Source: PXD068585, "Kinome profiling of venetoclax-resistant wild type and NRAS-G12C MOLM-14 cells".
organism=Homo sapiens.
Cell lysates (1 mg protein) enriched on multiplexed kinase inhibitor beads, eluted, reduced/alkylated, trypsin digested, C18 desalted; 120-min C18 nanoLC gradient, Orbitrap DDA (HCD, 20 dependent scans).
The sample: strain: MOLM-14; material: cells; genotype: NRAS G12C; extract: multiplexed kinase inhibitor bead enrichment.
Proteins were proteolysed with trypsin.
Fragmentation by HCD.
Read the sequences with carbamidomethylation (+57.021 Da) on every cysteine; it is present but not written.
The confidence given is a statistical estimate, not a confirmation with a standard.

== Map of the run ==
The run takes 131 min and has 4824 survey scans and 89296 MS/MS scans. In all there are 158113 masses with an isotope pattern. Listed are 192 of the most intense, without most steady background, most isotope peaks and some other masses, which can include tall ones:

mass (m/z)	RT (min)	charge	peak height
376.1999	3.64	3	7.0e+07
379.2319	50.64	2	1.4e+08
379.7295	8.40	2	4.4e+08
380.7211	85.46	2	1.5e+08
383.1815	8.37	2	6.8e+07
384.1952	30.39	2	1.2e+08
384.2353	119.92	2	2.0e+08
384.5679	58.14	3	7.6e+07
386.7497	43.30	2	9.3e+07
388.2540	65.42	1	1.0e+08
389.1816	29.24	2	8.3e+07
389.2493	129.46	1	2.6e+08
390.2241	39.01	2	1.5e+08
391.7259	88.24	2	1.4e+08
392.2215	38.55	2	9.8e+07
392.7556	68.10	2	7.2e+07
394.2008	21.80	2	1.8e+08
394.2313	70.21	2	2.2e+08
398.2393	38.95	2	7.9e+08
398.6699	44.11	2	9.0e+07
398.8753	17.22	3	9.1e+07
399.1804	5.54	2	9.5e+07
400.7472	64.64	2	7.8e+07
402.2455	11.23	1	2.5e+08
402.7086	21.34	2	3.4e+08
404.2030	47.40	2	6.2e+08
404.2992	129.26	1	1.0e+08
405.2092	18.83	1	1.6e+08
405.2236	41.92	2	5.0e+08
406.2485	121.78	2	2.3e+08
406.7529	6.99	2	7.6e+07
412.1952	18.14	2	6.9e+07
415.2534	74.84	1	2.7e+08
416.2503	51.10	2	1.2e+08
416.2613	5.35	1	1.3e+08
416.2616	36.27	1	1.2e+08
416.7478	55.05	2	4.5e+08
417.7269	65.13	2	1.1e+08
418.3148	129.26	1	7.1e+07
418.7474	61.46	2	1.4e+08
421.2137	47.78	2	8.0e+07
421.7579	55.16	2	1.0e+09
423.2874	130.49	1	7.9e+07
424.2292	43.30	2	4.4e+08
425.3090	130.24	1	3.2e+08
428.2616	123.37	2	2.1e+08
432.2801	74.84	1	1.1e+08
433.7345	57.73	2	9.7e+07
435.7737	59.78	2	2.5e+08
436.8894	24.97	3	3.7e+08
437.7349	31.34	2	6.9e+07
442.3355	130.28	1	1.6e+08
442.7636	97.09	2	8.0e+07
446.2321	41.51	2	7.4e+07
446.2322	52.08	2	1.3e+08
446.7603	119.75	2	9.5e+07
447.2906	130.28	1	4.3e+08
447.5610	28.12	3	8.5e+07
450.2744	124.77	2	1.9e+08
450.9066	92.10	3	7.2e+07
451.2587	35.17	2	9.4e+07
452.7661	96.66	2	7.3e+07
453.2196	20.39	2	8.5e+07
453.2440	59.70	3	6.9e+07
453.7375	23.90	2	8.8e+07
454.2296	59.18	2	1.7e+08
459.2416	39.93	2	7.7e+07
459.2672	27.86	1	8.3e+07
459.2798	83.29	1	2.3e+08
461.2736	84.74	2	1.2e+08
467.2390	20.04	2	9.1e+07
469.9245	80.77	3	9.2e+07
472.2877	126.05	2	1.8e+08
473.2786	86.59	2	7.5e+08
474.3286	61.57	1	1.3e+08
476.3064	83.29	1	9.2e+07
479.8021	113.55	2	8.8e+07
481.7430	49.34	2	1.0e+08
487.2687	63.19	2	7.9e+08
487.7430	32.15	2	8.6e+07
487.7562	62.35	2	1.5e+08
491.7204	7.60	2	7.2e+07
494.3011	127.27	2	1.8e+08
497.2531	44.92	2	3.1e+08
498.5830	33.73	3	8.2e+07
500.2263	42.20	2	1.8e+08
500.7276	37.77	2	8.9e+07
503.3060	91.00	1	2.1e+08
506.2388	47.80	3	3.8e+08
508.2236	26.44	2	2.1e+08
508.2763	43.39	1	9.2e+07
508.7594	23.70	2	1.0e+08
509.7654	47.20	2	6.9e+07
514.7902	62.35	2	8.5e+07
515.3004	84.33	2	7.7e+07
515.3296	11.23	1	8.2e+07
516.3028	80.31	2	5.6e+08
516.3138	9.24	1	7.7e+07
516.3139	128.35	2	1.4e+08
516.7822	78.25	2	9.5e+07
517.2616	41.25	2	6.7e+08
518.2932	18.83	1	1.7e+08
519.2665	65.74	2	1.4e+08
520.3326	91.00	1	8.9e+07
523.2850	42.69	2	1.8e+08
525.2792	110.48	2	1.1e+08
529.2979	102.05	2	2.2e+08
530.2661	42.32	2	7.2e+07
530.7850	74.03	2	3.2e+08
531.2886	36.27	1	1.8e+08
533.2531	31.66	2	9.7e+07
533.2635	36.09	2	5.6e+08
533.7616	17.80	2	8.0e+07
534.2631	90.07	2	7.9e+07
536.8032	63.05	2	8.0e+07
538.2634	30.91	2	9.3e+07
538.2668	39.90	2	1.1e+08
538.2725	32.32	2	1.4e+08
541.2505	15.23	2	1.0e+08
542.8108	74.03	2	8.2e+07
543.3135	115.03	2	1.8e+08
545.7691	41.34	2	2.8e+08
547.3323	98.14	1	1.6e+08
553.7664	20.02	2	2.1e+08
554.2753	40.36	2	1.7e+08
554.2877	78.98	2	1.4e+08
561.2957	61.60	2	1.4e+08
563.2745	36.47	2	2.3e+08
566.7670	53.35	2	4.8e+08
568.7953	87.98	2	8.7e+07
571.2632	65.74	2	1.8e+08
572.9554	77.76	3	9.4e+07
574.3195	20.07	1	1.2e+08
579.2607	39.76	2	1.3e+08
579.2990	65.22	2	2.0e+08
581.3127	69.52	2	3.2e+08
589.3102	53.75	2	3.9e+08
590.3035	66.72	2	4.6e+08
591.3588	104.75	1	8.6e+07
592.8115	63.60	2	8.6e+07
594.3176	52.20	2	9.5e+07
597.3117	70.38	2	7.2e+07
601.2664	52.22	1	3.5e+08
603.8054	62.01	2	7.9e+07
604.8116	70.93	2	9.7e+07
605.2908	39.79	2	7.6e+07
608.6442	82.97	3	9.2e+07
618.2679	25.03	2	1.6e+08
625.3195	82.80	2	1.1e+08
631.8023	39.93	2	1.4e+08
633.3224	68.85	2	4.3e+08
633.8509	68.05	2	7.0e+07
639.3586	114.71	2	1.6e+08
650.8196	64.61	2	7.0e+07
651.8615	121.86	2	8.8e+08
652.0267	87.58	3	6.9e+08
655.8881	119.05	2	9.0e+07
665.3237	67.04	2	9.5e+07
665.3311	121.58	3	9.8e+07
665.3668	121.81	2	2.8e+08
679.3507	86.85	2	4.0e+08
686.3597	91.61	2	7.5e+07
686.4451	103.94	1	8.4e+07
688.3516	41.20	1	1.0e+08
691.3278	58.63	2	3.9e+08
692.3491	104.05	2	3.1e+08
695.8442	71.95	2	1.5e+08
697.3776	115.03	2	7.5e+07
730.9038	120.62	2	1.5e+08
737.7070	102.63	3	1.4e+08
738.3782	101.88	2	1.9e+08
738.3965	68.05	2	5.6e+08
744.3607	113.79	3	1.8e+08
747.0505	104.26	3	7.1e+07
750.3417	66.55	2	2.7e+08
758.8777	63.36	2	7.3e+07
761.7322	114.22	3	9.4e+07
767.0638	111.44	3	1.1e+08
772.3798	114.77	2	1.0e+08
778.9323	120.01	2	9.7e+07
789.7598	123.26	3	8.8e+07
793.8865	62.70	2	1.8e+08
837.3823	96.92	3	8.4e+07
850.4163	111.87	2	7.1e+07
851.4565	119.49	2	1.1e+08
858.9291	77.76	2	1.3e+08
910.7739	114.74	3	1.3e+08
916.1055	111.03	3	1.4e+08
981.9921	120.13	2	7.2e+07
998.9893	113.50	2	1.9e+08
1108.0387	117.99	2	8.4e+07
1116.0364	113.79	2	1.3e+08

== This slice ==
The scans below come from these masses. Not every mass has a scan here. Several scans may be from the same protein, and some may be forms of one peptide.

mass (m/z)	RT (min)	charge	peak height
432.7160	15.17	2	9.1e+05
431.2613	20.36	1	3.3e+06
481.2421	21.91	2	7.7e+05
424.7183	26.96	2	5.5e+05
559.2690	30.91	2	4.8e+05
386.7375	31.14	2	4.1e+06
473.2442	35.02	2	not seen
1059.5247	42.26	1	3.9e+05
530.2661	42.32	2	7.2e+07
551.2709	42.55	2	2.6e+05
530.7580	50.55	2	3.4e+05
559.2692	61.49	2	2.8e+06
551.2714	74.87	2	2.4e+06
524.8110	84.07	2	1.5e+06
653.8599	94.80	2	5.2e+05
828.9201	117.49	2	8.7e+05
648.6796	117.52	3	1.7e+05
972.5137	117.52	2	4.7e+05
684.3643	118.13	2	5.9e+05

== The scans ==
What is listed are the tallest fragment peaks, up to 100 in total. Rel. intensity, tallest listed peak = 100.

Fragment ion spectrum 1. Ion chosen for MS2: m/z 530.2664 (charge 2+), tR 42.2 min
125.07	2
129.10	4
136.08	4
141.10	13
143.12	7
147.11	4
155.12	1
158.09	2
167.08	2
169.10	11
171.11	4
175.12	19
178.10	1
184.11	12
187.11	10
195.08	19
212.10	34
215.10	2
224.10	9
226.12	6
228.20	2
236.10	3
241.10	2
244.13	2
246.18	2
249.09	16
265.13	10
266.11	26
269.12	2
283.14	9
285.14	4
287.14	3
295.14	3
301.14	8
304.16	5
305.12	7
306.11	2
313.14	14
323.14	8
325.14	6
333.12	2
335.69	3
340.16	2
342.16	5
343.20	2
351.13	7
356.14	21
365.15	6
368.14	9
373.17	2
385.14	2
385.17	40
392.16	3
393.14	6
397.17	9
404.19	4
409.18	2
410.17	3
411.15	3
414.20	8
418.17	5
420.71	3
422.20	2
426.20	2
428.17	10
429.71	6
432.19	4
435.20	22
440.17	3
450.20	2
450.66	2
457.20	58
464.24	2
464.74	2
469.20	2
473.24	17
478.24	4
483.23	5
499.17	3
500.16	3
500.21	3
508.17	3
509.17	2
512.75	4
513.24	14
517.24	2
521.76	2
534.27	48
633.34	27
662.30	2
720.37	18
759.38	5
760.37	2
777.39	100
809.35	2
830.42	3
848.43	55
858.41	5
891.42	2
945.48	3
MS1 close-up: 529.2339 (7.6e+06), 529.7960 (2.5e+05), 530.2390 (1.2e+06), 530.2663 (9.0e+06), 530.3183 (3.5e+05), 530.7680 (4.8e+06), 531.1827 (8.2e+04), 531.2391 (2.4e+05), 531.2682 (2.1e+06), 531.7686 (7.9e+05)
Annotation: 175.12 (y1) | 304.16 (y2) | 435.20 (y3) | 534.27 (y4) | 633.34 (y5) | 720.37 (y6) | 777.39 (y7) | 848.43 (y8) | 945.48 (y9) | 473.24 (y9^2) | 212.10 (b2) | 283.14 (b3) | 340.16 (b4) | 158.09 (y1-NH3) | 287.14 (y2-NH3) | 418.17 (y3-NH3) | 517.24 (y4-NH3) | 759.38 (y7-H2O) | 760.37 (y7-NH3) | 830.42 (y8-H2O) | 464.24 (y9-H2O^2) | 195.08 (b2-NH3) | 265.13 (b3-H2O) | 266.11 (b3-NH3) | 323.14 (b4-NH3) | 409.18 (b5-H2O) | 410.17 (b5-NH3) | 184.11 (a2) | 141.10 (int. PA-CO) | 169.10 (int. PA) | 187.11 (int. SV) | 226.12 (int. PAG) | 244.13 (int. GSV) | 343.20 (int. GSVV)
Possible sequences:
1) NPAGSVVMER | 99%
Source protein: Pyridoxal kinase (PDXK, O00764)

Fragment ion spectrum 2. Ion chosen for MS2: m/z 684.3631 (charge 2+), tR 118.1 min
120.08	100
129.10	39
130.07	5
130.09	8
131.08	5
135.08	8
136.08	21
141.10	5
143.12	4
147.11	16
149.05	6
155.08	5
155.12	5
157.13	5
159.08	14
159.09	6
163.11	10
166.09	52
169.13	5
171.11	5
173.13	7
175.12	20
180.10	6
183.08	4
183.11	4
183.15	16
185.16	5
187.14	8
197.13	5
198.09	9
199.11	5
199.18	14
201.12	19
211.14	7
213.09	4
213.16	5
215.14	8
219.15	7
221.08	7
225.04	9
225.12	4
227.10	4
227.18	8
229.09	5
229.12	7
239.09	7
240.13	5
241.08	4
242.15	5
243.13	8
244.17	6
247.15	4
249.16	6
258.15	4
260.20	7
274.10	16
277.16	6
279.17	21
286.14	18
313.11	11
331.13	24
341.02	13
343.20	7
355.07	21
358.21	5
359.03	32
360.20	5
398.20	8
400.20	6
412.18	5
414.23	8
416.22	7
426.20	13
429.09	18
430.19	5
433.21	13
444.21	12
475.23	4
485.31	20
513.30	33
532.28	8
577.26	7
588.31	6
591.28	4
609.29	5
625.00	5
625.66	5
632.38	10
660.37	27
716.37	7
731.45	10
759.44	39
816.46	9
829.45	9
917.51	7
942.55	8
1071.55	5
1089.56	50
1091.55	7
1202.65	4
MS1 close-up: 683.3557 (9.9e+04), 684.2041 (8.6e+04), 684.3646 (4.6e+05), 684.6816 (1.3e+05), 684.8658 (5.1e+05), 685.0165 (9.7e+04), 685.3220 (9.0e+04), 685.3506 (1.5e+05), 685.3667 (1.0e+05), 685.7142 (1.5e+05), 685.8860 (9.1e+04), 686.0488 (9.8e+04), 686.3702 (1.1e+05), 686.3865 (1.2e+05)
Annotation: 166.09 (y1) | 279.17 (y2) | 609.29 (y6) | 343.20 (b3) | 414.23 (b4) | 513.30 (b5) | 660.37 (b6) | 759.44 (b7) | 816.46 (b8) | 917.51 (b9) | 1089.56 (b11) | 1202.65 (b12) | 433.21 (y4-H2O) | 591.28 (y6-H2O) | 211.14 (b2-NH3) | 1071.55 (b11-H2O) | 485.31 (a5) | 632.38 (a6) | 731.45 (a7) | 240.13 (int. VGT-H2O) | 258.15 (int. VGT) | 274.10 (int. TGD) | 286.14 (int. VDA) | 331.13 (int. GTGD) | 120.08 (F immonium)
Possible sequences:
1) KVDAVFVGTGDLF | 99%
Source protein: Pyridoxal kinase (PDXK, O00764)

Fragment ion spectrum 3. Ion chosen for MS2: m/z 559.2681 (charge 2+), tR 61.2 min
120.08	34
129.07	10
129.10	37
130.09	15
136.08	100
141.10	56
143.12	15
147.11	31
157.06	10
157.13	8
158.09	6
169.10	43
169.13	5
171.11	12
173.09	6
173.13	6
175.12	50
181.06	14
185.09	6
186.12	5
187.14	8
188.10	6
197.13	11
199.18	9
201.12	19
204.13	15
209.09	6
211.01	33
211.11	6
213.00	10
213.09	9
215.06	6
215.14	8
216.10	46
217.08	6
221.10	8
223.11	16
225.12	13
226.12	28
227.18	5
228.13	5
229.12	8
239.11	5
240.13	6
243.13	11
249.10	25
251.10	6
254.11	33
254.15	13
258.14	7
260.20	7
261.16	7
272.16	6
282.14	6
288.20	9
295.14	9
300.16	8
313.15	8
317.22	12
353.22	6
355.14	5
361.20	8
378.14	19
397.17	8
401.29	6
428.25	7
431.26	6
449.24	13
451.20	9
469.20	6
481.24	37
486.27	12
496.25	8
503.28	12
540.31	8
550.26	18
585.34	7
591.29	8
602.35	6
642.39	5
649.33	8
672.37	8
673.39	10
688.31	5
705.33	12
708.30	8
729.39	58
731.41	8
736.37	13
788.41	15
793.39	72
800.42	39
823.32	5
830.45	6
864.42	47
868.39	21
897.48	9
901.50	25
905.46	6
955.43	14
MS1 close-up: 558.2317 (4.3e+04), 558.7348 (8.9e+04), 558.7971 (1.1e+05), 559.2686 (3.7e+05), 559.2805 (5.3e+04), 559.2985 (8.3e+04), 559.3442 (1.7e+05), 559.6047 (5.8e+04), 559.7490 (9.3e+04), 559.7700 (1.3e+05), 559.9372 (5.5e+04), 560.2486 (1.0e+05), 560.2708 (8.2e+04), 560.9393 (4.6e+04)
Annotation: 175.12 (y1) | 451.20 (y3) | 550.26 (y4) | 649.33 (y5) | 736.37 (y6) | 793.39 (y7) | 864.42 (y8) | 481.24 (y9^2) | 157.06 (b1) | 254.11 (b2) | 469.20 (b5) | 158.09 (y1-NH3) | 486.27 (y4-CH4SO) | 585.34 (y5-CH4SO) | 672.37 (y6-CH4SO) | 729.39 (y7-CH4SO) | 800.42 (y8-CH4SO) | 897.48 (y9-CH4SO) | 449.24 (y9-CH4SO^2) | 129.07 (a1) | 226.12 (a2) | 216.10 (int. AGS) | 313.15 (int. PAGS)
Possible sequences:
1) [Acetyl]-NPAGSVVM[Oxidation]ER | 85%
Source protein: Pyridoxal kinase (PDXK, O00764)

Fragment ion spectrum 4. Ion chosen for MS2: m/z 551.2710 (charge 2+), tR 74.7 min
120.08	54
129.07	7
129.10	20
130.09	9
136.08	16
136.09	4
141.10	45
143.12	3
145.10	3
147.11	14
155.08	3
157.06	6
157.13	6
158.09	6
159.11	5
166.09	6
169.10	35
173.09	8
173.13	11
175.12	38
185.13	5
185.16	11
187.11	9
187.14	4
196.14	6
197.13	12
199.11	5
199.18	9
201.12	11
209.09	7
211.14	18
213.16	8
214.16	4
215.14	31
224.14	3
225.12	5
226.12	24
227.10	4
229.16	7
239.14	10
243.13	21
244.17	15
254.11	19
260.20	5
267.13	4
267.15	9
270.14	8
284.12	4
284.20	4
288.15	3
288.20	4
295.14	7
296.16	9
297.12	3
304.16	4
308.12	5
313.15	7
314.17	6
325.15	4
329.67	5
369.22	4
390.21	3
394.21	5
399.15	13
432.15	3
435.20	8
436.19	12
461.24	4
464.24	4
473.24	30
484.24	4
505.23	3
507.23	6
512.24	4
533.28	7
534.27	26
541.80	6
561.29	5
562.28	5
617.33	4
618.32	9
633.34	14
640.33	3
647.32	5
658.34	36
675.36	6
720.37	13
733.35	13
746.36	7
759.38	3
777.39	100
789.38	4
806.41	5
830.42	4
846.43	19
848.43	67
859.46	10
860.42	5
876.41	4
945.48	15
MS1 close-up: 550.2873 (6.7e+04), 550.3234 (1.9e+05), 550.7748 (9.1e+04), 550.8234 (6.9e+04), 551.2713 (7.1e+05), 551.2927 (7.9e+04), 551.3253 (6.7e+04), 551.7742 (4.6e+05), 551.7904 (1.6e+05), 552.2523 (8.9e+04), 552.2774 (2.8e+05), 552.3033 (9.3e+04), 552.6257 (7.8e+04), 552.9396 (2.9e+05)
Against scan 3, the neutral mass is about 15.99 Da lighter. The peaks in common include scan 3's b1, b2 and y1. Moved by the same mass: scan 3's y3 to 435.20, y4 to 534.27, y5 to 633.34, y6 to 720.37, y7 to 777.39.
Annotation: 175.12 (y1) | 304.16 (y2) | 435.20 (y3) | 534.27 (y4) | 633.34 (y5) | 720.37 (y6) | 777.39 (y7) | 848.43 (y8) | 945.48 (y9) | 473.24 (y9^2) | 157.06 (b1) | 254.11 (b2) | 325.15 (b3) | 158.09 (y1-NH3) | 759.38 (y7-H2O) | 830.42 (y8-H2O) | 464.24 (y9-H2O^2) | 308.12 (b3-NH3) | 129.07 (a1) | 226.12 (a2) | 313.15 (int. PAGS)
Possible sequences:
1) [Acetyl]-NPAGSVVMER | 85%
Source protein: Pyridoxal kinase (PDXK, O00764)

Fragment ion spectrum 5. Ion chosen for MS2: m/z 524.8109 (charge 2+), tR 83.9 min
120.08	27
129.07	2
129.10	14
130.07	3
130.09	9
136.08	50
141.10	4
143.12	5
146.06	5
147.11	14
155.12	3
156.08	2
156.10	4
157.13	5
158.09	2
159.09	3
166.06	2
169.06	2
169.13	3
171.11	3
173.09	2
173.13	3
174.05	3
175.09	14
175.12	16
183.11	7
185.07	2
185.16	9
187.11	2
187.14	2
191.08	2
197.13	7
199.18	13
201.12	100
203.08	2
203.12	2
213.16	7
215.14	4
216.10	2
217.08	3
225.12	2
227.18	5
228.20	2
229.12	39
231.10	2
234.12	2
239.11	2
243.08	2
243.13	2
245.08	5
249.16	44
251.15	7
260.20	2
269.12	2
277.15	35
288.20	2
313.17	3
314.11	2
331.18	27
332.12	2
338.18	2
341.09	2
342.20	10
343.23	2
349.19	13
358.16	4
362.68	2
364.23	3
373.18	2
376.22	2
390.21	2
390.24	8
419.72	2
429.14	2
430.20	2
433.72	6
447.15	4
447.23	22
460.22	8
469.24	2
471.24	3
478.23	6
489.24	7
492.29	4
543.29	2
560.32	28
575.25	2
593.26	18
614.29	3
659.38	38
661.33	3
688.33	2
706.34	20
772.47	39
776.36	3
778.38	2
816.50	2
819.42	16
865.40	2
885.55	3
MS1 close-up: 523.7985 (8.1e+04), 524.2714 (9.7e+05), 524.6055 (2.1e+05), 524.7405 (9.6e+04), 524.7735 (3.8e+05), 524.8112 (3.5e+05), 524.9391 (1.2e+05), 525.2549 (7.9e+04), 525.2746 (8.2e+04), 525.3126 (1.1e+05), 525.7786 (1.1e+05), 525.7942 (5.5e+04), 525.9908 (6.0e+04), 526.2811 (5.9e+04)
Annotation: 175.12 (y1) | 390.21 (y3) | 447.23 (y4) | 560.32 (y5) | 659.38 (y6) | 772.47 (y7) | 885.55 (y8) | 277.15 (b2) | 390.24 (b3) | 158.09 (y1-NH3) | 373.18 (y3-NH3) | 430.20 (y4-NH3) | 543.29 (y5-NH3) | 249.16 (a2) | 136.08 (Y immonium)
Possible sequences:
1) YLIVLGSQR | 99%
Source protein: Pyridoxal kinase (PDXK, O00764)

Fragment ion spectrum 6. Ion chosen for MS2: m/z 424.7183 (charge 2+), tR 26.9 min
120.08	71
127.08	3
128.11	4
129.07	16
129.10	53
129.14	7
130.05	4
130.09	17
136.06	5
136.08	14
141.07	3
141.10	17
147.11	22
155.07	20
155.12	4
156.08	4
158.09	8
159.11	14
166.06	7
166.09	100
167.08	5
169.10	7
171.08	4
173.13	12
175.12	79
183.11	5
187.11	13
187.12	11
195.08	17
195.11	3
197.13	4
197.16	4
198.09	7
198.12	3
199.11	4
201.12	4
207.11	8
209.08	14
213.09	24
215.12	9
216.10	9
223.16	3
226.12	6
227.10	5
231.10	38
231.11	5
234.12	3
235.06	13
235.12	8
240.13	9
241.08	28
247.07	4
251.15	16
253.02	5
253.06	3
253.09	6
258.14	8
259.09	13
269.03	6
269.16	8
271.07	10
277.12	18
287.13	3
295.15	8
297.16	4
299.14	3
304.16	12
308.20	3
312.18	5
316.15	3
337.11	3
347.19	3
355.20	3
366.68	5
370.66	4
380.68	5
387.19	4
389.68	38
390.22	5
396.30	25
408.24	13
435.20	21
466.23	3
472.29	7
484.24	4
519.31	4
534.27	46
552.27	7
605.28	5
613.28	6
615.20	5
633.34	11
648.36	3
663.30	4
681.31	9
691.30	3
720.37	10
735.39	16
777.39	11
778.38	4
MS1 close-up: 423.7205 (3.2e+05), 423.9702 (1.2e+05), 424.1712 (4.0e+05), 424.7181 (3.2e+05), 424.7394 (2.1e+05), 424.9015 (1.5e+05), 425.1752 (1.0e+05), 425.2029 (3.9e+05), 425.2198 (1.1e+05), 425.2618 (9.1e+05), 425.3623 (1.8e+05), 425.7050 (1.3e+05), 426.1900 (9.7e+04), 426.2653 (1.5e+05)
Compared with scan 1, the neutral mass is about 211.10 Da lighter. The peaks in common include that scan's y1, y2, y3, y4, y5, y6 and y7. Moved by the same mass: that scan's b4 to 129.07 (b2 here).
Annotation: 175.12 (y1) | 304.16 (y2) | 435.20 (y3) | 534.27 (y4) | 633.34 (y5) | 720.37 (y6) | 777.39 (y7) | 129.07 (b2) | 216.10 (b3) | 158.09 (y1-NH3) | 287.13 (y2-NH3) | 198.09 (b3-H2O) | 297.16 (b4-H2O)
Possible sequences:
1) AGSVVMER | 99%
Source protein: Pyridoxal kinase (PDXK, O00764)

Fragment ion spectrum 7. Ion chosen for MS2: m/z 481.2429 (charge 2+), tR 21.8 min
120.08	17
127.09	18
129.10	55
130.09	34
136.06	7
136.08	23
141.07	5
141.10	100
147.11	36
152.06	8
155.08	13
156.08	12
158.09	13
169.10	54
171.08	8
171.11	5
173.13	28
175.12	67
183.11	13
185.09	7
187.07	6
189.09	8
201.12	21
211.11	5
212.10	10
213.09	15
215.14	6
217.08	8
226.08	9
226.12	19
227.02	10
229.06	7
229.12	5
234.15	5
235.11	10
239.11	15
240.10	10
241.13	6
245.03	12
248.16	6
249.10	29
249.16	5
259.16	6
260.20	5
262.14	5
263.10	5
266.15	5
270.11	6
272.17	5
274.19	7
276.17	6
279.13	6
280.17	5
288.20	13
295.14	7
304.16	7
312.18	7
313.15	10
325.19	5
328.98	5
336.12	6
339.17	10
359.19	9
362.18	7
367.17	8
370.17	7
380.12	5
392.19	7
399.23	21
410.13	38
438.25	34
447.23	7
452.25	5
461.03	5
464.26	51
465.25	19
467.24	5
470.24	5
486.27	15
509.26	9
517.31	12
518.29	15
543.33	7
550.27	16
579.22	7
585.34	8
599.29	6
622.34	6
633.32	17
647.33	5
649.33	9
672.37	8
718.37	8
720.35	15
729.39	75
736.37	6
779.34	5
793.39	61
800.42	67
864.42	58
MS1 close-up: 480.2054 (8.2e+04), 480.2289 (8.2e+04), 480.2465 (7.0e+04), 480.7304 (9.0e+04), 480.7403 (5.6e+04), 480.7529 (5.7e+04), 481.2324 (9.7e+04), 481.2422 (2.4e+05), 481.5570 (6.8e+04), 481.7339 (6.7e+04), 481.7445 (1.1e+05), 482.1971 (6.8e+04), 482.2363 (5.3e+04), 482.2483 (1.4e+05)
Compared with scan 3, the neutral mass is about 156.05 Da lighter. Shared peaks include scan 3's y1, y4, y5, y6, y7 and y8. Moved by the same mass: scan 3's b5 to 313.15 (b4 here).
Annotation: 175.12 (y1) | 304.16 (y2) | 550.27 (y4) | 649.33 (y5) | 736.37 (y6) | 793.39 (y7) | 864.42 (y8) | 169.10 (b2) | 226.12 (b3) | 313.15 (b4) | 158.09 (y1-NH3) | 486.27 (y4-CH4SO) | 585.34 (y5-CH4SO) | 672.37 (y6-CH4SO) | 729.39 (y7-CH4SO) | 800.42 (y8-CH4SO) | 295.14 (b4-H2O) | 141.10 (a2)
Possible sequences:
1) PAGSVVM[Oxidation]ER | 99%
Source protein: Pyridoxal kinase (PDXK, O00764)

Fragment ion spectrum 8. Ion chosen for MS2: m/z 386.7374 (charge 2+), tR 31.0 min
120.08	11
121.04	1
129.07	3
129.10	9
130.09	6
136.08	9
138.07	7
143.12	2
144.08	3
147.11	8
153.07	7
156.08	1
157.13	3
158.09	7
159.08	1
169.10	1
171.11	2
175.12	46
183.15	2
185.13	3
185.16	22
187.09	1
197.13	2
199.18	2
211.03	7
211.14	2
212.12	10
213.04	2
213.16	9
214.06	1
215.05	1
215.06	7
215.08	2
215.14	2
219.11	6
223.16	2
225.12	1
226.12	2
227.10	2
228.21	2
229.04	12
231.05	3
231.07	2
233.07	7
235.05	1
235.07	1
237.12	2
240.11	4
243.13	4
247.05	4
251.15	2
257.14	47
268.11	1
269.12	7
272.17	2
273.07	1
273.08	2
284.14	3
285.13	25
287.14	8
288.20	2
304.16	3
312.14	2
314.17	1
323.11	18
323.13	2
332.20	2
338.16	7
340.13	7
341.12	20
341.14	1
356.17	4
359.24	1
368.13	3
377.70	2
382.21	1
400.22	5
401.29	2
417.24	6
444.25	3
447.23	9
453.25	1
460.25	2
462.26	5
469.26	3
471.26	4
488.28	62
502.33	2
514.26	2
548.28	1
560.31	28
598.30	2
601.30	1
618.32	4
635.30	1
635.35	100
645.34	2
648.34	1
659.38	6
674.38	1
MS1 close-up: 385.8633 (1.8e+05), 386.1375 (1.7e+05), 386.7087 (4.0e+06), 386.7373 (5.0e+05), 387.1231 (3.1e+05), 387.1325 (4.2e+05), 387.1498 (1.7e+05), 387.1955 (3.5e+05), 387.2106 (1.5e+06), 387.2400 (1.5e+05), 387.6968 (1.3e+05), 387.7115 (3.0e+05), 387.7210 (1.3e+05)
Against scan 5, this peptide measures about 276.15 Da lighter. Recurring here: that scan's y1, y4, y5 and y6.
Annotation: 175.12 (y1) | 447.23 (y4) | 560.31 (y5) | 659.38 (y6) | 213.16 (b2) | 158.09 (y1-NH3) | 185.16 (a2)
Possible sequences:
1) IVLGSQR | 90%
Source protein: Pyridoxal kinase (PDXK, O00764)

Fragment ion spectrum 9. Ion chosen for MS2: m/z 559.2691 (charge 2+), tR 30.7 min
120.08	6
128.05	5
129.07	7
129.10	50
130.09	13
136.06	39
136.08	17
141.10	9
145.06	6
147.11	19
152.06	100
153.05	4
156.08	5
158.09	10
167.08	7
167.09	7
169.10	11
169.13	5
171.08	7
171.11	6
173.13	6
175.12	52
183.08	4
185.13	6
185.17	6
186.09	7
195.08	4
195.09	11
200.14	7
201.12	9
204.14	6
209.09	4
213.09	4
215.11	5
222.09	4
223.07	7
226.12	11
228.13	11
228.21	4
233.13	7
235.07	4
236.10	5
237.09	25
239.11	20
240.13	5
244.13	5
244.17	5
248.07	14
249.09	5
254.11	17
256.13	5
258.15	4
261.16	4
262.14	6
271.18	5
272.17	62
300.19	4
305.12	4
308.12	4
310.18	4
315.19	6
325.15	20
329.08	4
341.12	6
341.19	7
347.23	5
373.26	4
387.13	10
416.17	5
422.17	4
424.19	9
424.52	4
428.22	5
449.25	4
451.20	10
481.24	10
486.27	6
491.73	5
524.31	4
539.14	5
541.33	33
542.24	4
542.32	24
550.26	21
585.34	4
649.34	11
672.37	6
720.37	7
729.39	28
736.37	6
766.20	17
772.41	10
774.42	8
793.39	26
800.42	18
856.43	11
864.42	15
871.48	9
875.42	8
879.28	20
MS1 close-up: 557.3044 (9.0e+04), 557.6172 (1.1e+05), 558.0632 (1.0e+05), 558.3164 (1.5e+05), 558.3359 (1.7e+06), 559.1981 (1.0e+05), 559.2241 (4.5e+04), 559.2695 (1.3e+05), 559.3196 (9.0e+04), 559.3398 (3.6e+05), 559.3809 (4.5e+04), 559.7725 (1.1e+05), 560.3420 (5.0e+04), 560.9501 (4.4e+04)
The same precursor as scan 3, but 31 min earlier. Recurring here: scan 3's y1, y3, y4, y5, y6, y7, y8 and y9^2.
Annotation: 175.12 (y1) | 451.20 (y3) | 550.26 (y4) | 649.34 (y5) | 736.37 (y6) | 793.39 (y7) | 864.42 (y8) | 481.24 (y9^2) | 254.11 (b2) | 325.15 (b3) | 158.09 (y1-NH3) | 486.27 (y4-CH4SO) | 585.34 (y5-CH4SO) | 729.39 (y7-CH4SO) | 800.42 (y8-CH4SO) | 449.25 (y9-CH4SO^2) | 236.10 (b2-H2O) | 237.09 (b2-NH3) | 308.12 (b3-NH3) | 129.07 (a1) | 226.12 (a2) | 244.13 (int. GSV)
Possible sequences:
1) [Acetyl]-NPAGSVVM[Oxidation]ER | 75%
Source protein: Pyridoxal kinase (PDXK, O00764), if the peptide is right

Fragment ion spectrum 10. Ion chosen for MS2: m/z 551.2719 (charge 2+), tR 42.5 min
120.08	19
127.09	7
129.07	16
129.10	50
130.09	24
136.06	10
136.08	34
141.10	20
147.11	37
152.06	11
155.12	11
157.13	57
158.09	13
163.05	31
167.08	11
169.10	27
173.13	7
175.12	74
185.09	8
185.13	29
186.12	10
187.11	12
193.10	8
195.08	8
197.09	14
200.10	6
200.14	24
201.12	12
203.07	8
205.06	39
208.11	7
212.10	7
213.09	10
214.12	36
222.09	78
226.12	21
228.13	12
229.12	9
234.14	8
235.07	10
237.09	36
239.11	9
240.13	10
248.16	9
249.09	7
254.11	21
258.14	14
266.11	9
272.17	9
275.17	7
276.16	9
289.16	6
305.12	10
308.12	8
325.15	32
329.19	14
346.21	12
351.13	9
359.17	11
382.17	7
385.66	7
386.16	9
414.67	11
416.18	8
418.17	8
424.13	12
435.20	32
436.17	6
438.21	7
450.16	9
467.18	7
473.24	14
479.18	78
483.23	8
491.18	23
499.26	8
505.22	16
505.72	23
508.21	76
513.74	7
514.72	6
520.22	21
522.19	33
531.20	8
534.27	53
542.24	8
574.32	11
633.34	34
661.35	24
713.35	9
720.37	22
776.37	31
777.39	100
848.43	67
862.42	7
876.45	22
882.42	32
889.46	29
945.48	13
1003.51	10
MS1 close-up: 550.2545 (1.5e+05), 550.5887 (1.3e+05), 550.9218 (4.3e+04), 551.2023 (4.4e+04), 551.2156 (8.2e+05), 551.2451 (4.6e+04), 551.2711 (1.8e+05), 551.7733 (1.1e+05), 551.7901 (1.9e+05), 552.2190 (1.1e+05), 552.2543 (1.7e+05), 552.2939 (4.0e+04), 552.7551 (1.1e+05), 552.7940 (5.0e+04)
The same precursor as scan 4, but 32 min earlier. Recurring here: scan 4's y3, y4, y5, y6, y7, y8, y9 and y9^2.
Annotation: 175.12 (y1) | 435.20 (y3) | 534.27 (y4) | 633.34 (y5) | 720.37 (y6) | 777.39 (y7) | 848.43 (y8) | 945.48 (y9) | 473.24 (y9^2) | 254.11 (b2) | 325.15 (b3) | 382.17 (b4) | 158.09 (y1-NH3) | 418.17 (y3-NH3) | 237.09 (b2-NH3) | 308.12 (b3-NH3) | 129.07 (a1) | 226.12 (a2)
Possible sequences:
1) [Acetyl]-NPAGSVVMER | 80%
Source protein: Pyridoxal kinase (PDXK, O00764), if the peptide is right

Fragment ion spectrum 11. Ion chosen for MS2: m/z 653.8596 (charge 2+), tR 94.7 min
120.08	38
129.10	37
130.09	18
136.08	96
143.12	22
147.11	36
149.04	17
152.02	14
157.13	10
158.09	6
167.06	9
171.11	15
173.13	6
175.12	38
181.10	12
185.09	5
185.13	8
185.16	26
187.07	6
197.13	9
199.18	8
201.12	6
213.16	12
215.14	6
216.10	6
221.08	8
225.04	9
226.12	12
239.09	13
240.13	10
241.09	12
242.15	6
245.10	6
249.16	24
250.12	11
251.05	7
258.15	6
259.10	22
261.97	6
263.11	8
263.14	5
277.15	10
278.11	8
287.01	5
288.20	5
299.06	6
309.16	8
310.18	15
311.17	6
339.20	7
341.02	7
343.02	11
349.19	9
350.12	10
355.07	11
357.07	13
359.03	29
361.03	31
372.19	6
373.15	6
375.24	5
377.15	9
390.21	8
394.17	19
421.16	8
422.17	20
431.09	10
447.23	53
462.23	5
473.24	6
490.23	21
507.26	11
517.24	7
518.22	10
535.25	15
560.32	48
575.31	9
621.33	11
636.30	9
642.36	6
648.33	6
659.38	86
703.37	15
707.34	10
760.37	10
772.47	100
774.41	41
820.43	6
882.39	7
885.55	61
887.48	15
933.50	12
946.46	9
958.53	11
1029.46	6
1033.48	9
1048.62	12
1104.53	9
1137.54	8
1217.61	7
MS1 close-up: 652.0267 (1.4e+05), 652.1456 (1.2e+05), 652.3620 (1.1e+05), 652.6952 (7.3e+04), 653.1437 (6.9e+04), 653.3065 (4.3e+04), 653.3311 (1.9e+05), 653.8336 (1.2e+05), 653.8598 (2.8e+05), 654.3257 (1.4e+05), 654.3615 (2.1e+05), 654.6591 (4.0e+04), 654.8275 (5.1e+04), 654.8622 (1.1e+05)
Compared with scan 5, this peptide measures about 258.10 Da heavier. The peaks in common include scan 5's y1, y3, y4, y5, y6, y7 and y8. Moved by the same mass: scan 5's b2 to 535.25 (b5 here), b3 to 648.33 (b6 here).
Annotation: 175.12 (y1) | 390.21 (y3) | 447.23 (y4) | 560.32 (y5) | 659.38 (y6) | 772.47 (y7) | 885.55 (y8) | 1048.62 (y9) | 259.10 (b3) | 422.17 (b4) | 535.25 (b5) | 648.33 (b6) | 158.09 (y1-NH3) | 642.36 (y6-NH3) | 241.09 (b3-H2O) | 517.24 (b5-H2O) | 518.22 (b5-NH3) | 394.17 (a4) | 507.26 (a5) | 240.13 (int. LGS-H2O) | 258.15 (int. LGS) | 136.08 (Y immonium)
Possible sequences:
1) GSNYLIVLGSQR | 99%
Source protein: Pyridoxal kinase (PDXK, O00764)

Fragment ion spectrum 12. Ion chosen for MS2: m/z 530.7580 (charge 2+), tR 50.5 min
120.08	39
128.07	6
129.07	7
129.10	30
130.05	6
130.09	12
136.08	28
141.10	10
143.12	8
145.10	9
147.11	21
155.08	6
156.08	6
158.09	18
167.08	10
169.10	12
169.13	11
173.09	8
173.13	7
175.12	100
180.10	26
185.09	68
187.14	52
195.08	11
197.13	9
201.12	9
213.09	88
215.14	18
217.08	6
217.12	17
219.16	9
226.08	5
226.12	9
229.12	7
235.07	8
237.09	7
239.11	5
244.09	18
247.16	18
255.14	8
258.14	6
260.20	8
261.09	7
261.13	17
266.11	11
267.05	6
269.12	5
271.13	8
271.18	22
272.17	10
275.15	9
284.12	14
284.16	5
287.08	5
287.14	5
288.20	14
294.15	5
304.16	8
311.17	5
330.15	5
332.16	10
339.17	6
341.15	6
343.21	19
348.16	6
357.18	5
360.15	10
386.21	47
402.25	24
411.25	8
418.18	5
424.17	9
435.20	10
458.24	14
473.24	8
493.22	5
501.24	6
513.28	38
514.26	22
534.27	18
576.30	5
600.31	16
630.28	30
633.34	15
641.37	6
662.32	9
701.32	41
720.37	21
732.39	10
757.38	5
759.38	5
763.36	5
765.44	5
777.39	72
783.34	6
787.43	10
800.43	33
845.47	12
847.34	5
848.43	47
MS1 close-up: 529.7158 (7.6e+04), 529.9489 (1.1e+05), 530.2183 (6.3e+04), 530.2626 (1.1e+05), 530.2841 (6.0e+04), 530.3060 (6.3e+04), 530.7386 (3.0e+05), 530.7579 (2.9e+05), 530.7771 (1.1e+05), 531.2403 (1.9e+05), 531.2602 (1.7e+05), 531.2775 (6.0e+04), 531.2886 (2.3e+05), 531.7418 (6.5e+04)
Compared with scan 1, this peptide measures about 0.98 Da heavier. Shared peaks include scan 1's y2, y3, y4, y5, y6, y7, y8 and y9^2. Shifted by that mass: scan 1's b2 to 213.09, b3 to 284.12, b4 to 341.15.
Annotation: 175.12 (y1) | 304.16 (y2) | 435.20 (y3) | 534.27 (y4) | 633.34 (y5) | 720.37 (y6) | 777.39 (y7) | 848.43 (y8) | 473.24 (y9^2) | 213.09 (b2) | 284.12 (b3) | 341.15 (b4) | 158.09 (y1-NH3) | 287.14 (y2-NH3) | 418.18 (y3-NH3) | 759.38 (y7-H2O) | 195.08 (b2-H2O) | 266.11 (b3-H2O) | 185.09 (a2) | 226.12 (int. PAG)
Possible sequences:
1) N[Deamidated]PAGSVVMER | 99%
Source protein: Pyridoxal kinase (PDXK, O00764)

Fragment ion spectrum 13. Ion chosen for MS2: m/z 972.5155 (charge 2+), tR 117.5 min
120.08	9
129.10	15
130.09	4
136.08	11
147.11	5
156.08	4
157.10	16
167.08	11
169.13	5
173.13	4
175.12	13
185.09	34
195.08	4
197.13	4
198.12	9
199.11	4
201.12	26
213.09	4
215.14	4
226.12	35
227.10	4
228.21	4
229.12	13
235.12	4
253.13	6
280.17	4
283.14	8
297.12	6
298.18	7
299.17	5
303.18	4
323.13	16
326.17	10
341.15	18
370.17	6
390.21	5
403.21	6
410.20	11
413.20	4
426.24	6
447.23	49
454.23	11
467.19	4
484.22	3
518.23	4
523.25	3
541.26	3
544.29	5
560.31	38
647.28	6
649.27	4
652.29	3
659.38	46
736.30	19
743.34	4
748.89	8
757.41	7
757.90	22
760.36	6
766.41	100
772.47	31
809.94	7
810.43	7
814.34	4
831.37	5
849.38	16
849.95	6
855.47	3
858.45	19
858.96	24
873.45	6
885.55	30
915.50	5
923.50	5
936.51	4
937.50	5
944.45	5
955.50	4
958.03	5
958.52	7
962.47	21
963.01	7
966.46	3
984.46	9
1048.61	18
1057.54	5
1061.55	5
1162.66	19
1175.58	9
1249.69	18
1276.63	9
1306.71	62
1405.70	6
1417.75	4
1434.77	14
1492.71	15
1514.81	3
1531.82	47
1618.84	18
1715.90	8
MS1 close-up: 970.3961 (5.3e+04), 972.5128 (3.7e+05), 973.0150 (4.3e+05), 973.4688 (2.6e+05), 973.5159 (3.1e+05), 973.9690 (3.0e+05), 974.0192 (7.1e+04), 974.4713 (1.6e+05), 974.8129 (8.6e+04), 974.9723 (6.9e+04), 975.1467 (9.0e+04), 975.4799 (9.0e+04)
Against scan 11, this peptide measures about 637.31 Da heavier. Shared peaks include that scan's y1, y3, y4, y5, y6, y7, y8 and y9.
Annotation: 175.12 (y1) | 303.18 (y2) | 390.21 (y3) | 447.23 (y4) | 560.31 (y5) | 659.38 (y6) | 772.47 (y7) | 885.55 (y8) | 1048.61 (y9) | 1162.66 (y10) | 1249.69 (y11) | 1306.71 (y12) | 1434.77 (y13) | 1531.82 (y14) | 766.41 (y14^2) | 1618.84 (y15) | 809.94 (y15^2) | 1715.90 (y16) | 858.45 (y16^2) | 229.12 (b2) | 326.17 (b3) | 413.20 (b4) | 1417.75 (y13-NH3) | 1514.81 (y14-NH3) | 757.41 (y14-H2O^2) | 757.90 (y14-NH3^2) | 849.95 (y16-NH3^2) | 201.12 (a2) | 298.18 (a3) | 157.10 (int. PS-CO) | 167.08 (int. PS-H2O) | 185.09 (int. PS) | 198.12 (int. PQ-CO) | 226.12 (int. PQ) | 283.14 (int. PQG) | 370.17 (int. SPQG) | 410.20 (int. PSPQ) | 484.22 (int. PQGSN) | 647.28 (int. PQGSNY) | 136.08 (Y immonium) | 858.96 (y16^2 iso1)
Possible sequences:
1) DLPSPQGSNYLIVLGSQR | 99%
Source protein: Pyridoxal kinase (PDXK, O00764)

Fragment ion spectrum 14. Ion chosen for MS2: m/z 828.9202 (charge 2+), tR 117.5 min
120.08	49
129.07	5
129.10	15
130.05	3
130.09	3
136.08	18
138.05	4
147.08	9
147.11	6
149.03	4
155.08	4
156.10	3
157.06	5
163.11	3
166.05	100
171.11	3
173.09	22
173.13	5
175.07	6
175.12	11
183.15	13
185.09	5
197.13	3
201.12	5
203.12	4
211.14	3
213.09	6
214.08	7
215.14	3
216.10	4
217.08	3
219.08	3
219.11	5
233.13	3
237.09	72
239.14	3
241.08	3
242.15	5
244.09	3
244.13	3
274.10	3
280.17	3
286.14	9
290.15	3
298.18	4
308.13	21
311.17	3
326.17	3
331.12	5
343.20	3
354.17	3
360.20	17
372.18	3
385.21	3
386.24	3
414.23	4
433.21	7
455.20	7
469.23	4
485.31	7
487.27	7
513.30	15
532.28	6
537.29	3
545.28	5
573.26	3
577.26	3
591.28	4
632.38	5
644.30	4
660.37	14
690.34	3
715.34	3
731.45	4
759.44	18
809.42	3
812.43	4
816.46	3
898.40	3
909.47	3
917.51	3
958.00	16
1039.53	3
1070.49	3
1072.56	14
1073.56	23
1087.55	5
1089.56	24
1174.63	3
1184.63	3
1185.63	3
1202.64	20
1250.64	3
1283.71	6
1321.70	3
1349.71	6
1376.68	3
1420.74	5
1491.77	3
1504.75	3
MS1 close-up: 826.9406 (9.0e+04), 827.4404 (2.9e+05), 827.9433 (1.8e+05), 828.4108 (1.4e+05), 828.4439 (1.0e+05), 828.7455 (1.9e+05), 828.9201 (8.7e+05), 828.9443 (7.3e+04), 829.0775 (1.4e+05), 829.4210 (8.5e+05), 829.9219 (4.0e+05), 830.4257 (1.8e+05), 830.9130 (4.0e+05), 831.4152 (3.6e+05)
Relative to scan 2, the neutral mass is about 289.11 Da heavier. The peaks in common include that scan's b4, b5, b6, b7, b8, b9, b11 and b12. Shifted by that mass: that scan's y1 to 455.20 (y4 here), y6 to 898.40 (y9 here).
Annotation: 166.05 (y1) | 237.09 (y2) | 308.13 (y3) | 455.20 (y4) | 898.40 (y9) | 343.20 (b3) | 414.23 (b4) | 513.30 (b5) | 660.37 (b6) | 759.44 (b7) | 816.46 (b8) | 917.51 (b9) | 1089.56 (b11) | 545.28 (b11^2) | 1202.64 (b12) | 1349.71 (b13) | 1420.74 (b14) | 1491.77 (b15) | 173.09 (y2-CH4SO) | 219.08 (y2-H2O) | 244.13 (y3-CH4SO) | 1250.64 (y13-CH4SO) | 211.14 (b2-NH3) | 326.17 (b3-NH3) | 1184.63 (b12-H2O) | 386.24 (a4) | 485.31 (a5) | 632.38 (a6) | 731.45 (a7) | 171.11 (int. AV) | 216.10 (int. GTG) | 219.11 (int. FA) | 274.10 (int. TGD) | 286.14 (int. VDA) | 290.15 (int. FAA) | 331.12 (int. GTGD) | 385.21 (int. VDAV) | 433.21 (int. DAVF) | 120.08 (F immonium) | 1185.63 (b12-H2O iso1)
Possible sequences:
1) KVDAVFVGTGDLFAAM[Oxidation] | 99%
Source protein: Pyridoxal kinase (PDXK, O00764)

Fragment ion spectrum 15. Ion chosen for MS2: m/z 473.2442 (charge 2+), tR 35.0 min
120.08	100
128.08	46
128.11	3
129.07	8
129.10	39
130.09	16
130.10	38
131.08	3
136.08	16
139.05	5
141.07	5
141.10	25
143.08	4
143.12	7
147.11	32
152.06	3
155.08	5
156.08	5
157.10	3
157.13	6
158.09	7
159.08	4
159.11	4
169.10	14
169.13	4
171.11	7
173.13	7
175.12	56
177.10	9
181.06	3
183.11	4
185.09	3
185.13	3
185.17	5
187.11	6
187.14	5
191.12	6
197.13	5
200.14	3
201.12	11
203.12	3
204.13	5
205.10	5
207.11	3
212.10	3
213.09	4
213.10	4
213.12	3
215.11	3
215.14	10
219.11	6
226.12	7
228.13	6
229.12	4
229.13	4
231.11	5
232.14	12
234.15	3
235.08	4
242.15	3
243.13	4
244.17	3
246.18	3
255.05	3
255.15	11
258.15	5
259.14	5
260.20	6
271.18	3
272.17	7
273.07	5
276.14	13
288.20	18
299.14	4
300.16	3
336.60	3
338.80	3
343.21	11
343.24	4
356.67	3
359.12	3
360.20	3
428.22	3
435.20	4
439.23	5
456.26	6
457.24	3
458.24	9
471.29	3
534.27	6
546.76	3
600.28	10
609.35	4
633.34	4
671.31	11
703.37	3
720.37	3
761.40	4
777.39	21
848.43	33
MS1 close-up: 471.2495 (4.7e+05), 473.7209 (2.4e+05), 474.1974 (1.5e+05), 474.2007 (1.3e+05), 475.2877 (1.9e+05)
Relative to scan 7, the neutral mass is about 16.00 Da lighter. Recurring here: that scan's b2, b3 and y1. Shifted by that mass: that scan's y4 to 534.27, y5 to 633.34, y6 to 720.37, y7 to 777.39, y8 to 848.43.
Annotation: 175.12 (y1) | 435.20 (y3) | 534.27 (y4) | 633.34 (y5) | 720.37 (y6) | 777.39 (y7) | 848.43 (y8) | 169.10 (b2) | 226.12 (b3) | 158.09 (y1-NH3) | 141.10 (a2)
Possible sequences:
1) PAGSVVMER | 99%
Source protein: Pyridoxal kinase (PDXK, O00764)

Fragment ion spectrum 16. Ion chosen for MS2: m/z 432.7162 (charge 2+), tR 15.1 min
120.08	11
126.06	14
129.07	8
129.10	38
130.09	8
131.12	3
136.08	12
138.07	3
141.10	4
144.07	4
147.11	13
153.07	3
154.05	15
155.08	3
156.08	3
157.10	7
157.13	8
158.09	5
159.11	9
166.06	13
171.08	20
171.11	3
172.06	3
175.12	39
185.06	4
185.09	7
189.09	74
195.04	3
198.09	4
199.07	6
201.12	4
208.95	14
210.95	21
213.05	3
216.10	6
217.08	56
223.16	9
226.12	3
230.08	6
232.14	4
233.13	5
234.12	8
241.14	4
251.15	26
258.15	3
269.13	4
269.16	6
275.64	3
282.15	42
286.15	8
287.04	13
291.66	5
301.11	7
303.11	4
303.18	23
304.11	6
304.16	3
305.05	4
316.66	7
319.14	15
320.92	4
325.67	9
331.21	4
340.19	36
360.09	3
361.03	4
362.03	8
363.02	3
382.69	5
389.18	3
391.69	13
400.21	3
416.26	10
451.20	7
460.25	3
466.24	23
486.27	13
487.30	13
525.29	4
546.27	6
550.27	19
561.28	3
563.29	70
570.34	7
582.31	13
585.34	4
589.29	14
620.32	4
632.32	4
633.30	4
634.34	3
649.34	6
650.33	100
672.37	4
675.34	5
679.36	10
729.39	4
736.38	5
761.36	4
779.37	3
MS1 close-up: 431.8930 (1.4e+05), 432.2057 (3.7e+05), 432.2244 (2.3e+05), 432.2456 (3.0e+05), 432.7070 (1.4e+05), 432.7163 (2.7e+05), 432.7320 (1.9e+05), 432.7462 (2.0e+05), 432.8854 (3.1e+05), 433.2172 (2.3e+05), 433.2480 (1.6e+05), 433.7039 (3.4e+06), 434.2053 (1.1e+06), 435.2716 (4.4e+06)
Compared with scan 6, the neutral mass is about 16.00 Da heavier. Recurring here: scan 6's b2, b3, y1 and y2. Moved by the same mass: that scan's y3 to 451.20, y4 to 550.27.
Annotation: 175.12 (y1) | 304.16 (y2) | 451.20 (y3) | 550.27 (y4) | 275.64 (y4^2) | 129.07 (b2) | 216.10 (b3) | 158.09 (y1-NH3) | 286.15 (y2-H2O) | 486.27 (y4-CH4SO) | 585.34 (y5-CH4SO) | 316.66 (y5-NH3^2) | 672.37 (y6-CH4SO) | 729.39 (y7-CH4SO) | 198.09 (b3-H2O)
Possible sequences:
1) AGSVVM[Oxidation]ER | 85%
Source protein: Pyridoxal kinase (PDXK, O00764)

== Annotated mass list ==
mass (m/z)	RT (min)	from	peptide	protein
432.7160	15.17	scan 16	AGSVVM[Oxidation]ER	PDXK
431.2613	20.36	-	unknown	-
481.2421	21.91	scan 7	PAGSVVM[Oxidation]ER	PDXK
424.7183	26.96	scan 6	AGSVVMER	PDXK
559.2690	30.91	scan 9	[Acetyl]-NPAGSVVM[Oxidation]ER (uncertain)	PDXK, if the peptide is right
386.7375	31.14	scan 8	IVLGSQR	PDXK
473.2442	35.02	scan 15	PAGSVVMER	PDXK
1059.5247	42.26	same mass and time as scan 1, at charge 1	NPAGSVVMER	PDXK
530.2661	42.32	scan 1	NPAGSVVMER	PDXK
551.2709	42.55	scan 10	[Acetyl]-NPAGSVVMER (uncertain)	PDXK, if the peptide is right
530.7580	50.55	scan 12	N[Deamidated]PAGSVVMER	PDXK
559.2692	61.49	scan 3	[Acetyl]-NPAGSVVM[Oxidation]ER	PDXK
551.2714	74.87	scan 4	[Acetyl]-NPAGSVVMER	PDXK
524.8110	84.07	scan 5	YLIVLGSQR	PDXK
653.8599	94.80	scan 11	GSNYLIVLGSQR	PDXK
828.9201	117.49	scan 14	KVDAVFVGTGDLFAAM[Oxidation]	PDXK
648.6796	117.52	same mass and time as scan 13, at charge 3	DLPSPQGSNYLIVLGSQR	PDXK
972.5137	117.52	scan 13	DLPSPQGSNYLIVLGSQR	PDXK
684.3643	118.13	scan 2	KVDAVFVGTGDLF	PDXK

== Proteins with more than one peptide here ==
- Scans 1, 2, 3, 4, 5, 6, 7, 8, 11, 12, 13, 14, 15 and 16: 9 peptides of Pyridoxal kinase (PDXK, O00764). These scans cover residues 189-206, 209-218 and 225-240 of its 312 residues. Scans 9 and 10 may belong here too.